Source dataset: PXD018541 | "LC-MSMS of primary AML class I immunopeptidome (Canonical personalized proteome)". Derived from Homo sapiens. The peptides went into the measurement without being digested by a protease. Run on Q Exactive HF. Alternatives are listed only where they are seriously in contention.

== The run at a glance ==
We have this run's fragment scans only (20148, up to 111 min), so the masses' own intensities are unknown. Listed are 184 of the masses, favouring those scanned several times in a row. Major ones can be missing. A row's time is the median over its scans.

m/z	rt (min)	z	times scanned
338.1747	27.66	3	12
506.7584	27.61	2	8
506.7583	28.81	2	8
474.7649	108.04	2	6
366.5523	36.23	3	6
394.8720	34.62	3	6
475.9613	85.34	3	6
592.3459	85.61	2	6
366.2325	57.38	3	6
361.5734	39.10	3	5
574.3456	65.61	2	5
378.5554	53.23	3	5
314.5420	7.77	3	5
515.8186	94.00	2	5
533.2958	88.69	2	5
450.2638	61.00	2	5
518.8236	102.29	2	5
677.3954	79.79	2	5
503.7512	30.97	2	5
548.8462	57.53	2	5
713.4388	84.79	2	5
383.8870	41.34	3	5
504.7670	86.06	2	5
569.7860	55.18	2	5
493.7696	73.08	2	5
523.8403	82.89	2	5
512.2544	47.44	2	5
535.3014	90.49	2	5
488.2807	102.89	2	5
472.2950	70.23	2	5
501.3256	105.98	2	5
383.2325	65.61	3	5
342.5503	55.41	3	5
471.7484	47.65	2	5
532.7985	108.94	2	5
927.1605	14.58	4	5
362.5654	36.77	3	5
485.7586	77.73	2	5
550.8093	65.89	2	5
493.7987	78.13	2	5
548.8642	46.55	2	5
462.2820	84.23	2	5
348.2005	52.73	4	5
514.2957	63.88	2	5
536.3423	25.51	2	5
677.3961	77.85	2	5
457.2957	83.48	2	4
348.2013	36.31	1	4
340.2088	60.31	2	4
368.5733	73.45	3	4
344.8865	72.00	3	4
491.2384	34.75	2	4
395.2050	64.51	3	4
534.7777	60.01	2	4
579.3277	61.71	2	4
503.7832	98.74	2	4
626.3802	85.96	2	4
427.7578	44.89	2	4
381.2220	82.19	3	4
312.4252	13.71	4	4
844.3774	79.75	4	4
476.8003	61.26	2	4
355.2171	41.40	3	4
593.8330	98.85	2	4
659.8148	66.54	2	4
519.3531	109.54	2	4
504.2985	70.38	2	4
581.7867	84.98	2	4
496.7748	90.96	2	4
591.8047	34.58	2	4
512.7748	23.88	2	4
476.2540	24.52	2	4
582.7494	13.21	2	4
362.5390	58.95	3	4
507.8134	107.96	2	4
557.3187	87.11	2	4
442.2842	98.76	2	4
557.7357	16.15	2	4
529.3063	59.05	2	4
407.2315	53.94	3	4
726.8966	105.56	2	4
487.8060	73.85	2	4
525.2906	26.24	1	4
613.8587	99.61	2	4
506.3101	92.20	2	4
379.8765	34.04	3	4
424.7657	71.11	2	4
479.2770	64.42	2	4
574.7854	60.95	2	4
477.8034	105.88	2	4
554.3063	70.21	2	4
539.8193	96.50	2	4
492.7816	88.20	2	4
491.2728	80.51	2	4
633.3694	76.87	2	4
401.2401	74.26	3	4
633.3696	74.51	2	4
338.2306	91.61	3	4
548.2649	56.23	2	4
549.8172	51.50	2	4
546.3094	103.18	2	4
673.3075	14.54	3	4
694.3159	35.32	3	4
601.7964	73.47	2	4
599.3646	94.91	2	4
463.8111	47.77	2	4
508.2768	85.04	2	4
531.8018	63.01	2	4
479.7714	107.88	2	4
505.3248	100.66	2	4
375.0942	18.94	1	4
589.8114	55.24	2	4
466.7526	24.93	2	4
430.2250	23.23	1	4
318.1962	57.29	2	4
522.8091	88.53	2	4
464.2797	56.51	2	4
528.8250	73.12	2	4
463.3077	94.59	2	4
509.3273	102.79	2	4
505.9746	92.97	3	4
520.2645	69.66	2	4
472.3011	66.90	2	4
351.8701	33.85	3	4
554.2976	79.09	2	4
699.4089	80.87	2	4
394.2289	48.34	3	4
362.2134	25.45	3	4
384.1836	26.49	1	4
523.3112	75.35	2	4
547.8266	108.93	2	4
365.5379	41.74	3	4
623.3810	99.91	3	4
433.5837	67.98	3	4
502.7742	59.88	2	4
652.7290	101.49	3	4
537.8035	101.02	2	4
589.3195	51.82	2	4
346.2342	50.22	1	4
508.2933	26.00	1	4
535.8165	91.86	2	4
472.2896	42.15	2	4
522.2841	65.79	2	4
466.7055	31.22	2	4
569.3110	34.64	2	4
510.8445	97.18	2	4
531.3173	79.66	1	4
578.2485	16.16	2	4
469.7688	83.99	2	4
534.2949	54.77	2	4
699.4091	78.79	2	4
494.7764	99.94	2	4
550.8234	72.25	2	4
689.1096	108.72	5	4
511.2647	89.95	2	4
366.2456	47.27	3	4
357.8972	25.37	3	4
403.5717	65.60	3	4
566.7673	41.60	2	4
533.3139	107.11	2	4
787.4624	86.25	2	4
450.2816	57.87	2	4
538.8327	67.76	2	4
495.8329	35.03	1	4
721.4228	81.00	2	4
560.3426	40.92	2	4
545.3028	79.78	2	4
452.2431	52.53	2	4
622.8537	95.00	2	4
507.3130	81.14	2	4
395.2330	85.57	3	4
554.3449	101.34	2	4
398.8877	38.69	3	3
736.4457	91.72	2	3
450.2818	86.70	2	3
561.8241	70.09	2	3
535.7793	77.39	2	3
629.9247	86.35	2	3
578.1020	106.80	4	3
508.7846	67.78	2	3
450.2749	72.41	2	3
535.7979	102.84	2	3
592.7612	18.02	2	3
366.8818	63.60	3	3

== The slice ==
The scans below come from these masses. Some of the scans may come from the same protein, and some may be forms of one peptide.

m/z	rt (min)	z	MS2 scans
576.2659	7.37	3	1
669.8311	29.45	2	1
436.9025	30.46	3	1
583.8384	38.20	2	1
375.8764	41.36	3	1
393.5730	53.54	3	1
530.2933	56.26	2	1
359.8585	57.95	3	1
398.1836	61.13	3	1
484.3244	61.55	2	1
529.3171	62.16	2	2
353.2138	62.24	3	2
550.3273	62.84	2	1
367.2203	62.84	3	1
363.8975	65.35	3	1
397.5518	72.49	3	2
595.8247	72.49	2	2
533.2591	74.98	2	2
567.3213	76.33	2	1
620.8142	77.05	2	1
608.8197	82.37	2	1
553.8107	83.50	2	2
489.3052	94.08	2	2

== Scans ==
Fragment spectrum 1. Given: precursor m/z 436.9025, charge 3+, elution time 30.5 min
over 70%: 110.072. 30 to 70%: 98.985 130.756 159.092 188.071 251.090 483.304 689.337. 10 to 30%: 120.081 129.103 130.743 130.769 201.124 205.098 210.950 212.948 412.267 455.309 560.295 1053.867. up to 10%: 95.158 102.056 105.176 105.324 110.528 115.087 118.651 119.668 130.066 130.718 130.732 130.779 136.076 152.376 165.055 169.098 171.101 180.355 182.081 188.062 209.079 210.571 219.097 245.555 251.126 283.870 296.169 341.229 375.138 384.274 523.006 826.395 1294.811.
Candidate sequences:
1. RAIAAHERQAW	high, 99%
Ions assigned:
mz,ion
102.056,immonium E
110.072,immonium H
159.092,immonium W
205.098,y1
341.229,b3
384.274,a4
412.267,b4
455.309,a5
483.304,b5
560.295,y4
689.337,y5
826.395,y6

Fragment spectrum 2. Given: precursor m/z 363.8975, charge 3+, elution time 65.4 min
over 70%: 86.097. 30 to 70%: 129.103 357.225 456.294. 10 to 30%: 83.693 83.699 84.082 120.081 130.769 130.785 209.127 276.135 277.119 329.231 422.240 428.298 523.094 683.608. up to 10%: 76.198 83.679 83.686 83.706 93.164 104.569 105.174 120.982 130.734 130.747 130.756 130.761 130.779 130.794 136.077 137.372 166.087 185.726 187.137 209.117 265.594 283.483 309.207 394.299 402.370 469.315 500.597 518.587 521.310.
Candidate sequences:
1. RSLVLVKQF	high, 99%
Ions assigned:
mz,ion
84.082,immonium K-17
86.097,immonium L/I
120.081,immonium F
166.087,y1
276.135,y2-18
277.119,y2-17
329.231,a3
357.225,b3
422.240,y3
428.298,a4
456.294,b4
469.315,LVKQ internal
521.310,y4

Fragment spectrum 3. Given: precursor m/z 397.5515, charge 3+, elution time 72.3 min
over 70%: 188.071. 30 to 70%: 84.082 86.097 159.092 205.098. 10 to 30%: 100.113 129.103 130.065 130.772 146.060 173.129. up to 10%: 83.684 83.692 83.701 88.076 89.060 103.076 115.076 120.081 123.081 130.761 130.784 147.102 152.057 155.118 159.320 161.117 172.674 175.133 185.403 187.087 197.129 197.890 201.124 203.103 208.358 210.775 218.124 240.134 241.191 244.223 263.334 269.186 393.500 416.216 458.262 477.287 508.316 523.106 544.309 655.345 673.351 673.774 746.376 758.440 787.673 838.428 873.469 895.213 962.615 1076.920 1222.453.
Candidate sequences:
1. KSAEKEISLW	high, 99%
Ions assigned:
mz,ion
84.082,immonium K-17
86.097,immonium L/I
159.092,immonium W
187.087,y1-18
205.098,y1
416.216,b4
458.262,KEIS internal
544.309,b5
655.345,b6-18
673.351,b6
873.469,b8

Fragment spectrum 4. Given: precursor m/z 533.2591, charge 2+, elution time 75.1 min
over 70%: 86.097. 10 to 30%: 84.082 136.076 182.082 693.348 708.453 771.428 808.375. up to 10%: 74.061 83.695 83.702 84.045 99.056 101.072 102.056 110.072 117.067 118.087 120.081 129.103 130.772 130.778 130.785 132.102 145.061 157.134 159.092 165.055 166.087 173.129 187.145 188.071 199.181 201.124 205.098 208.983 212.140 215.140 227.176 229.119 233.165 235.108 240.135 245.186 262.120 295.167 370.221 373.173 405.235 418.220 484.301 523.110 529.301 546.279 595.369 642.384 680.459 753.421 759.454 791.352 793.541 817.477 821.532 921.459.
Candidate sequences:
1. GSLDFQRGW	high, 99%
Ions assigned:
mz,ion
84.045,immonium Q-17
86.097,immonium L/I
101.072,immonium Q
117.067,a2
120.081,immonium F
145.061,b2
159.092,immonium W
173.129,SL-28 internal
201.124,SL internal
205.098,y1
229.119,LD internal
240.135,b3-18
262.120,y2
373.173,b4
418.220,y3
546.279,y4
693.348,y5
791.352,y6-17
808.375,y6
921.459,y7

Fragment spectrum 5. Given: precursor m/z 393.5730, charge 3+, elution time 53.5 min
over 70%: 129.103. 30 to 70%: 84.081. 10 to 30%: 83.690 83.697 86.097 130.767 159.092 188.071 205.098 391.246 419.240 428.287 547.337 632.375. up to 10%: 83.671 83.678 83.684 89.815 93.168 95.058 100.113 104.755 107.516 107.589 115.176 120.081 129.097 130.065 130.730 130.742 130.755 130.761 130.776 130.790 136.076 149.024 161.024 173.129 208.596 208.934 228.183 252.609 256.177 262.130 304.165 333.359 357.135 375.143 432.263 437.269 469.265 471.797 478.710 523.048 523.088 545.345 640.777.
Candidate sequences:
1. RVYKSLKVW	high, 99%
Ions assigned:
mz,ion
84.081,immonium K-17
86.097,immonium L/I
136.076,immonium Y
159.092,immonium W
205.098,y1
228.183,a2
256.177,b2
304.165,y2
391.246,a3
419.240,b3
428.287,SLKV internal
432.263,y3
545.345,y4
547.337,b4
632.375,y5

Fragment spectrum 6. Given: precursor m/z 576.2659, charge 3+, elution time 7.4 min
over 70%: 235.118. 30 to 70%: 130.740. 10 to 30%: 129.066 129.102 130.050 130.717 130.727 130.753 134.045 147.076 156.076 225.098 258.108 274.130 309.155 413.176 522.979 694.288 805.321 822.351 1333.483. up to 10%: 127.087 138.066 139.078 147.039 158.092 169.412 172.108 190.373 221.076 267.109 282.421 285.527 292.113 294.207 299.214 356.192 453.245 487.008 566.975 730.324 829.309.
Candidate sequences: unknown

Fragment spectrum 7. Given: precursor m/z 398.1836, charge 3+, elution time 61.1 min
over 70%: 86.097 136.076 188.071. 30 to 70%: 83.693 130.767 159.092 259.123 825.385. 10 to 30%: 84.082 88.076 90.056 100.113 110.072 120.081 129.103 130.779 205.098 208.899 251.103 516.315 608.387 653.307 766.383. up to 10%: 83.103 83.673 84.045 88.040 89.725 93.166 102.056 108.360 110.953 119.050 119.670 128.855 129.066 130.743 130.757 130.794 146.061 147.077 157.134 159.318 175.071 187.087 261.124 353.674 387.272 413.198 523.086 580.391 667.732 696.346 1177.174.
Candidate sequences:
1. SSHRLDEYW	high, 98%
Ions assigned:
mz,ion
84.045,immonium E-18
86.097,immonium L/I
88.040,immonium D
102.056,immonium E
110.072,immonium H
136.076,immonium Y
147.077,a2
159.092,immonium W
175.071,b2
187.087,y1-18
205.098,y1
413.198,b7^2+
696.346,b6
825.385,b7

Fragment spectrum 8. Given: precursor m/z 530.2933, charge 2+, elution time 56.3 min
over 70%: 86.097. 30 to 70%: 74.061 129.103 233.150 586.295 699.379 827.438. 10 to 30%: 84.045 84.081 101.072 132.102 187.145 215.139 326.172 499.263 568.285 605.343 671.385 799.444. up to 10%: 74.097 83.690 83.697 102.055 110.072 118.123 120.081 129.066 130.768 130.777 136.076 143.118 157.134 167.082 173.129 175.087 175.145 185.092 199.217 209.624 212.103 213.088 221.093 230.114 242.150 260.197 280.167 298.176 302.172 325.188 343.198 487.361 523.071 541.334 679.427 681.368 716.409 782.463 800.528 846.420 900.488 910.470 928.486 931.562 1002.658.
Candidate sequences:
1. RLNDSIQTL	high, 98%
Ions assigned:
mz,ion
74.061,immonium T
84.045,immonium Q-17
86.097,immonium L/I
101.072,immonium Q
132.102,y1
212.103,QT-18 internal
215.139,y2-18
230.114,QT internal
233.150,y2
242.150,IQ internal
343.198,y3-18
499.263,b4
568.285,b5-18
586.295,b5
671.385,a6
681.368,b6-18
699.379,b6
799.444,a7
827.438,b7
900.488,a8
910.470,b8-18
928.486,b8

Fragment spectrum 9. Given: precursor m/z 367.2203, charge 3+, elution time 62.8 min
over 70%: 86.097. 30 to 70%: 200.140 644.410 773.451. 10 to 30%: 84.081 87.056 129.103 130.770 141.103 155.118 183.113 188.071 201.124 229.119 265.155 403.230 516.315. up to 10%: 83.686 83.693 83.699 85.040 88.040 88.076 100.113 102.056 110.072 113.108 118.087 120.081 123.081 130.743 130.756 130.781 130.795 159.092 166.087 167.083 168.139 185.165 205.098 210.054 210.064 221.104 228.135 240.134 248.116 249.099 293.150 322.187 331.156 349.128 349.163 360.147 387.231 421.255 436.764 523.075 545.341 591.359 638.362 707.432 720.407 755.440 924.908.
Candidate sequences:
1. NIVEKLREV	high, 99%
Ions assigned:
mz,ion
84.081,immonium K-17
86.097,immonium L/I
87.056,a1
102.056,immonium E
118.087,y1
200.140,a2
228.135,b2
229.119,y2-18
387.231,y6^2+
403.230,y3
436.764,y7^2+
516.315,y4
644.410,y5
755.440,y6-18
773.451,y6

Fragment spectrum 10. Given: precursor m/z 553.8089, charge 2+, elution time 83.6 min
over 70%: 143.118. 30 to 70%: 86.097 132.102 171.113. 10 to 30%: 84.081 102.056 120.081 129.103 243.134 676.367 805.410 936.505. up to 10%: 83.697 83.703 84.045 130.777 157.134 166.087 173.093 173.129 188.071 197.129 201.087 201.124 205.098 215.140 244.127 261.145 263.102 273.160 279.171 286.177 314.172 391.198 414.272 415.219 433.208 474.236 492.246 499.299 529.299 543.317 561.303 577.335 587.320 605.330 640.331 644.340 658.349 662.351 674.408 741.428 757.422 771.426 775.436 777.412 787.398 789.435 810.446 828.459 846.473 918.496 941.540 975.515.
Candidate sequences:
1. AVFDKTLAEL	high, 99%
Ions assigned:
mz,ion
84.045,immonium E-18
84.081,immonium K-17
86.097,immonium L/I
102.056,immonium E
120.081,immonium F
132.102,y1
143.118,a2
171.113,b2
173.093,AE-28 internal
197.129,TL-18 internal
201.087,AE internal
215.140,TL internal
243.134,y2-18
244.127,DK internal
261.145,y2
263.102,FD internal
286.177,TLA internal
314.172,y3-18
391.198,FDK internal
414.272,KTLA internal
415.219,TLAE internal
433.208,b4
492.246,FDKT internal
561.303,b5
644.340,b6-18
662.351,b6
674.408,y6
757.422,b7-18
771.426,y7-18
775.436,b7
789.435,y7
828.459,b8-18
846.473,b8
918.496,y8-18
936.505,y8
975.515,b9

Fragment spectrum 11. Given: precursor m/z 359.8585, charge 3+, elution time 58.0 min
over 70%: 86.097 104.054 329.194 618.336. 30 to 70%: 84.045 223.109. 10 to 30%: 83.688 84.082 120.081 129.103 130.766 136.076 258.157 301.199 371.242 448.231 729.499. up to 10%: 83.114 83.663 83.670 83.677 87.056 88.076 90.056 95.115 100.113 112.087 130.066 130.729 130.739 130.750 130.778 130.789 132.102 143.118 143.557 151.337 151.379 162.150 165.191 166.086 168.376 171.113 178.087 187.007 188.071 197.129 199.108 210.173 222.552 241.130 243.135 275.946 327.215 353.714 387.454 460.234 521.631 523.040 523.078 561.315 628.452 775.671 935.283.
Candidate sequences:
1. RTAMGLRSW	high, 99%
Ions assigned:
mz,ion
86.097,immonium L/I
104.054,immonium M
112.087,immonium R-17
143.118,GL-28 internal
171.113,GL internal
241.130,b2-17
258.157,b2
301.199,a3
327.215,GLR internal
329.194,b3
448.231,y3
460.234,b4
561.315,y4
618.336,y5

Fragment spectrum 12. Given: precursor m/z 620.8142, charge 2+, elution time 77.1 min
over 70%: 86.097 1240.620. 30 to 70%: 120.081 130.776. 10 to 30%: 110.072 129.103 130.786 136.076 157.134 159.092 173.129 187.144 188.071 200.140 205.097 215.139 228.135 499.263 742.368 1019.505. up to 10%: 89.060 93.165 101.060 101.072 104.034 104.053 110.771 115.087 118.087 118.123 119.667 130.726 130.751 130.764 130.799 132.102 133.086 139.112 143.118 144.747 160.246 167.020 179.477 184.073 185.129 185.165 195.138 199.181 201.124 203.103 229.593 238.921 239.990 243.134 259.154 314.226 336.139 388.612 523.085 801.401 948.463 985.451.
Candidate sequences: no confident match

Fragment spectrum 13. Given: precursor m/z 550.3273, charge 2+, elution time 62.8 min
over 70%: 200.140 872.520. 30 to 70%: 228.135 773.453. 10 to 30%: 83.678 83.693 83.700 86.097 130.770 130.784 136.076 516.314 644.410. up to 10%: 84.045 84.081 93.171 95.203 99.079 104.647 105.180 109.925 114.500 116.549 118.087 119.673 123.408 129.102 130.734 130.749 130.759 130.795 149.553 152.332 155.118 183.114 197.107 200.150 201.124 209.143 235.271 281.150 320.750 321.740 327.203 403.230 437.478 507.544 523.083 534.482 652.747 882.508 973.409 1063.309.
The same neutral mass as scan 9, in a different charge state and at about the same time. The peaks in common include that scan's b2, y1, y3, y4, y5 and y6.
Candidate sequences:
1. NIVEKLREV	high, 99%
Ions assigned:
mz,ion
84.045,immonium E-18
84.081,immonium K-17
86.097,immonium L/I
118.087,y1
200.140,a2
228.135,b2
327.203,b3
403.230,y3
516.314,y4
644.410,y5
773.453,y6
872.520,y7

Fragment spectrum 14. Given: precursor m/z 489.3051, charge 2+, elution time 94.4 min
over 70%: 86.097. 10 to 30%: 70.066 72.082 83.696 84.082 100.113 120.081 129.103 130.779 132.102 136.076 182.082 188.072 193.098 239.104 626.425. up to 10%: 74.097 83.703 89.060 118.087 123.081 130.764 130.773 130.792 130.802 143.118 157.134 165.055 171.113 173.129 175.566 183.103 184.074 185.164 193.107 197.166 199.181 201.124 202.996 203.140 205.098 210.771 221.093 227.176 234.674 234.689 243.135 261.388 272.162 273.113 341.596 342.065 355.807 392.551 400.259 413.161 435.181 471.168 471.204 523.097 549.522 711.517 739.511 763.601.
Candidate sequences:
1. KSLALLLGY	medium, 80%
Ions assigned:
mz,ion
84.082,immonium K-17
86.097,immonium L/I
136.076,immonium Y
182.082,y1
221.093,y2-18
239.104,y2
272.162,SLA internal
400.259,b4
626.425,b6
711.517,a7
739.511,b7

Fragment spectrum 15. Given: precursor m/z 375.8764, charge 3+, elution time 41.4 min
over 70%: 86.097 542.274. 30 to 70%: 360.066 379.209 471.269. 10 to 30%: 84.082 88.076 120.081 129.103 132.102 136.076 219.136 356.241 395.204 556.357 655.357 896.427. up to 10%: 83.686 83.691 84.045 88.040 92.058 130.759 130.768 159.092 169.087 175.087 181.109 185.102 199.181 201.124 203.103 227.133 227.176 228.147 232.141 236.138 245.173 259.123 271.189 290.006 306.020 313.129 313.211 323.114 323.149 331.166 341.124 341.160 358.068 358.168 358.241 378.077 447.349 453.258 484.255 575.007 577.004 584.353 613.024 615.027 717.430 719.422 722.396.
Candidate sequences:
1. RAKDIYGRF	high, 99%
Ions assigned:
mz,ion
84.082,immonium K-17
86.097,immonium L/I
88.040,immonium D
120.081,immonium F
136.076,immonium Y
227.133,b4-18^2+
228.147,b2
236.138,b4^2+
356.241,b3
379.209,y3
453.258,b4-18
471.269,b4
542.274,y4
556.357,a5
584.353,b5
655.357,y5

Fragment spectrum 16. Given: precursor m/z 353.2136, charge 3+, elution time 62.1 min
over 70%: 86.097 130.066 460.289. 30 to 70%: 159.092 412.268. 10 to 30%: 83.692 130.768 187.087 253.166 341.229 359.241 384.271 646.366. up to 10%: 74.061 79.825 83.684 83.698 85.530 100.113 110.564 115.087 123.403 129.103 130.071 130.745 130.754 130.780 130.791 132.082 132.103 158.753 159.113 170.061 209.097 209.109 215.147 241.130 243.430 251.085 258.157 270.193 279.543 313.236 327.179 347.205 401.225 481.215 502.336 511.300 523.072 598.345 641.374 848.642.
Candidate sequences:
1. IRAAWTRAL	high, 99%
Ions assigned:
mz,ion
74.061,immonium T
86.097,immonium L/I
132.103,y1
159.092,immonium W
253.166,b2-17
258.157,TR internal
270.193,b2
313.236,a3
341.229,b3
347.205,prec-18^3+
359.241,y3
384.271,a4
412.268,b4
460.289,y4
598.345,b5
646.366,y5

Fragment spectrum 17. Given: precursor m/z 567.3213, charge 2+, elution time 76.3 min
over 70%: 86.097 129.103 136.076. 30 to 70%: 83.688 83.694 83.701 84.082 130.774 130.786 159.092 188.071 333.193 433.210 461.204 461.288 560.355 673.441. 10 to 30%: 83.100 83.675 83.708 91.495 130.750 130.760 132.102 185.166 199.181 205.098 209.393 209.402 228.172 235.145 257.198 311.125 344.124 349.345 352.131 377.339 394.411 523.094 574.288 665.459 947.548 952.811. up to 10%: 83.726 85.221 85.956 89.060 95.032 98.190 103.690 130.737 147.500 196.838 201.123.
Candidate sequences:
1. [-17.0265]-QSYVLVKKW	high, 99%
Ions assigned:
mz,ion
84.082,immonium K-17
86.097,immonium L/I
136.076,immonium Y
159.092,immonium W
205.098,y1
333.193,y2
344.124,b3-18
433.210,a4
461.204,b4
461.288,y3
560.355,y4
574.288,b5
673.441,y5

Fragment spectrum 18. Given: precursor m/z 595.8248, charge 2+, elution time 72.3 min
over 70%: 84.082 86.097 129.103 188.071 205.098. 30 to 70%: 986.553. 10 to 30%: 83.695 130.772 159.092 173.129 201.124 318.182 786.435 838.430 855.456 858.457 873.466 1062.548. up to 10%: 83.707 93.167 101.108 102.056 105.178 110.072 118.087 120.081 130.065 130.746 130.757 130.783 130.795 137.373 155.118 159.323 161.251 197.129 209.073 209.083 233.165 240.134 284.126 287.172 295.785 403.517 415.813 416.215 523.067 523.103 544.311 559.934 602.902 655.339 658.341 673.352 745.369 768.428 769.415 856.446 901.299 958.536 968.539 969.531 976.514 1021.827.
Same neutral mass as scan 3, at another charge and at about the same time. The peaks in common include that scan's b4, b5, b6, b8 and y1.
Candidate sequences:
1. KSAEKEISLW	high, 99%
Ions assigned:
mz,ion
84.082,immonium K-17
86.097,immonium L/I
101.108,a1
102.056,immonium E
159.092,immonium W
173.129,IS-28 internal
201.124,IS internal
205.098,y1
287.172,b3
318.182,y2
416.215,b4
544.311,b5
655.339,b6-18
673.352,b6
768.428,b7-18
769.415,b7-17
786.435,b7
855.456,b8-18
856.446,b8-17
873.466,b8
968.539,b9-18
969.531,b9-17
986.553,b9
1062.548,y9

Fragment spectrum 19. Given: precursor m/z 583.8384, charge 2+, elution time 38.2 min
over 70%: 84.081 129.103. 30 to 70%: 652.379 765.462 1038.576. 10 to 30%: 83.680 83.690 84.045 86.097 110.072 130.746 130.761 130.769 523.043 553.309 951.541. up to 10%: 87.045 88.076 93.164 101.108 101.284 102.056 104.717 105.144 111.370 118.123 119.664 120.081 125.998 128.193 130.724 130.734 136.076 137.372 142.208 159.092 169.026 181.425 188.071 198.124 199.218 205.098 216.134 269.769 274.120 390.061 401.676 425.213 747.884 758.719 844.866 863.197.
Candidate sequences:
1. KSWIVKRSY	high, 99%
Ions assigned:
mz,ion
84.081,immonium K-17
86.097,immonium L/I
101.108,a1
136.076,immonium Y
159.092,immonium W
198.124,b2-18
216.134,b2
425.213,y3
553.309,y4
652.379,y5
765.462,y6
951.541,y7
1038.576,y8

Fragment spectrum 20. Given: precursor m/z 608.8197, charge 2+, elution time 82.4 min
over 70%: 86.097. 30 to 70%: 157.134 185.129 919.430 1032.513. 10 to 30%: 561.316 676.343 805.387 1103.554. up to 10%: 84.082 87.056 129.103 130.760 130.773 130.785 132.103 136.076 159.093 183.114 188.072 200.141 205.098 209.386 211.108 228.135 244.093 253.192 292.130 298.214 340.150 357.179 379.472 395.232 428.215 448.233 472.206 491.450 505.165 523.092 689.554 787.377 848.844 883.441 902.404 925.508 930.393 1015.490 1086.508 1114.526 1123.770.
Candidate sequences:
1. IALNEDLRSW	medium, 70%
2. LALNEDLRSW	very low, 25%
Ions assigned, taking the likeliest candidate:
mz,ion
86.097,immonium L/I
87.056,immonium N
157.134,a2
159.093,immonium W
185.129,b2
200.141,LN-28 internal
205.098,y1
228.135,LN internal
244.093,NE internal
292.130,y2
298.214,b3
357.179,LNE internal
395.232,b4-17
428.215,ALNE internal
448.233,y3
472.206,LNED internal
561.316,y4
676.343,y5
787.377,y6-18
805.387,y6
902.404,y7-17
919.430,y7
925.508,b8
1015.490,y8-17
1032.513,y8
1103.554,y9

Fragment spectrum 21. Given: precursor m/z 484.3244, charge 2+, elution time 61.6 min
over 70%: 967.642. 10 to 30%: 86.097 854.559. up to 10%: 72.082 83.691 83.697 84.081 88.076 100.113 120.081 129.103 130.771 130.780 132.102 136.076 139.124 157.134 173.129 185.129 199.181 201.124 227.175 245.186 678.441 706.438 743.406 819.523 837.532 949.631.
Candidate sequences:
1. ISRRPLLL	fairly high, 85%
Ions assigned:
mz,ion
86.097,immonium L/I
132.102,y1
173.129,a2
201.124,b2
227.175,y2-18
245.186,y2
706.438,b6-17
819.523,b7-17
837.532,y7-17
854.559,y7
967.642,prec

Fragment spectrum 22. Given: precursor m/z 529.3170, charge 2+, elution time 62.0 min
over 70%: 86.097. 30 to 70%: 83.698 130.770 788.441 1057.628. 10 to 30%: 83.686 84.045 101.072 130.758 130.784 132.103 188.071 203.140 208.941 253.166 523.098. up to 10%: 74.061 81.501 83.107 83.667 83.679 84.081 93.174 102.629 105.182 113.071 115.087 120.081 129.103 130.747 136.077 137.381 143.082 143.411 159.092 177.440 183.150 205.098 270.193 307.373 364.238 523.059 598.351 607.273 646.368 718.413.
The same neutral mass as scan 16, at another charge and at about the same time. Recurring here: scan 16's b2, b5, y1 and y5.
Candidate sequences:
1. IRAAWTRAL	high, 99%
Ions assigned:
mz,ion
74.061,immonium T
86.097,immonium L/I
132.103,y1
159.092,immonium W
203.140,y2
253.166,b2-17
270.193,b2
598.351,b5
646.368,y5
788.441,y7
1057.628,prec

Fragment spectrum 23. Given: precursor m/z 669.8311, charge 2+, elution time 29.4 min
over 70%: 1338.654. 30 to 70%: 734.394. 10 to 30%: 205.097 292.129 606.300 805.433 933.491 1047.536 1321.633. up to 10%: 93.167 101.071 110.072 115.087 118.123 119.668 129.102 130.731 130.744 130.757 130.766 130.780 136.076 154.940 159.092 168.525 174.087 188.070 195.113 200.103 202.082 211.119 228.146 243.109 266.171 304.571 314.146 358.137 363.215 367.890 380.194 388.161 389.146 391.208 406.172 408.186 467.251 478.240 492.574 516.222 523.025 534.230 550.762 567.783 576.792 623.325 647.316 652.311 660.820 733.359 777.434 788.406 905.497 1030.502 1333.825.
Candidate sequences:
1. RAYSQKAQNSW	high, 99%
Ions assigned:
mz,ion
101.071,immonium Q
136.076,immonium Y
159.092,immonium W
174.087,NS-28 internal
200.103,AQ internal
202.082,NS internal
205.097,y1
211.119,b2-17
228.146,b2
243.109,QN internal
292.129,y2
314.146,AQN internal
363.215,a3
388.161,y3-18
389.146,y3-17
391.208,b3
406.172,y3
467.251,b8^2+
478.240,b4
516.222,y4-18
534.230,y4
567.783,b10^2+
606.300,b5
660.820,prec-18^2+
733.359,y6
734.394,b6
777.434,a7
788.406,b7-17
805.433,b7
905.497,a8
933.491,b8
1030.502,b9-17
1047.536,b9
1338.654,prec

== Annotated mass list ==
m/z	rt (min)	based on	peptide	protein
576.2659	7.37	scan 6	no label	-
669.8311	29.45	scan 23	RAYSQKAQNSW	KRI1
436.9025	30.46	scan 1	RAIAAHERQAW	WDR6
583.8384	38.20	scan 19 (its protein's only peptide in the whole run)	KSWIVKRSY	ARHGAP32 (rests on one peptide)
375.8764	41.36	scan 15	RAKDIYGRF	ATF7IP
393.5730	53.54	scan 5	RVYKSLKVW	XAB2
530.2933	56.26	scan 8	RLNDSIQTL	MMRN1
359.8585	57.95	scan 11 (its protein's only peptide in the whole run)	RTAMGLRSW	SEMA4B (rests on one peptide)
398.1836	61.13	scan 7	SSHRLDEYW	WDR6
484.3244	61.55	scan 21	ISRRPLLL	XAB2
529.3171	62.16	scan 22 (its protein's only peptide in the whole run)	IRAAWTRAL	NID1 (rests on one peptide)
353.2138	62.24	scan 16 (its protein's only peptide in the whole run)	IRAAWTRAL	NID1 (rests on one peptide)
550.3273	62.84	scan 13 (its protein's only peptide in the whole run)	NIVEKLREV	TRIM5 (rests on one peptide)
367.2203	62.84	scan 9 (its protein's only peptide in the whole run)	NIVEKLREV	TRIM5 (rests on one peptide)
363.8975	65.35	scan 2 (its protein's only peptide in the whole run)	RSLVLVKQF	NUDT14 (rests on one peptide)
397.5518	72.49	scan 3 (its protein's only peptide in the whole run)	KSAEKEISLW	NME2 (rests on one peptide)
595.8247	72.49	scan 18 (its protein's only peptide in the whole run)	KSAEKEISLW	NME2 (rests on one peptide)
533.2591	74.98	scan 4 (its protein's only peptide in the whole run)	GSLDFQRGW	ANGPT1 (rests on one peptide)
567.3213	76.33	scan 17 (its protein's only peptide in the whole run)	[-17.0265]-QSYVLVKKW	SRP68 (rests on one peptide)
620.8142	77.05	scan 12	no label	-
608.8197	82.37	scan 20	IALNEDLRSW (I or L uncertain)	HLA-B (or a close relative)
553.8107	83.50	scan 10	AVFDKTLAEL	ATF7IP
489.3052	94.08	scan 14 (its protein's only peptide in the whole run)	KSLALLLGY (uncertain)	MORF4L2, if the peptide is right (rests on one peptide)

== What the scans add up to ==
- Scans 1 and 7: 2 peptides of tRNA (34-2'-O)-methyltransferase regulator WDR6 (WDR6, Q9NNW5). These scans cover residues 302-312 and 836-844 of its 1121 residues.
- Scans 5 and 21: 2 peptides of Pre-mRNA-splicing factor SYF1 (XAB2, Q9HCS7). These scans cover residues 338-345 and 479-487 of its 855 residues.
- Scans 10 and 15: 2 peptides of Activating transcription factor 7-interacting protein 1 (ATF7IP, Q6VMQ6). These scans cover residues 613-622 and 1244-1252 of its 1270 residues.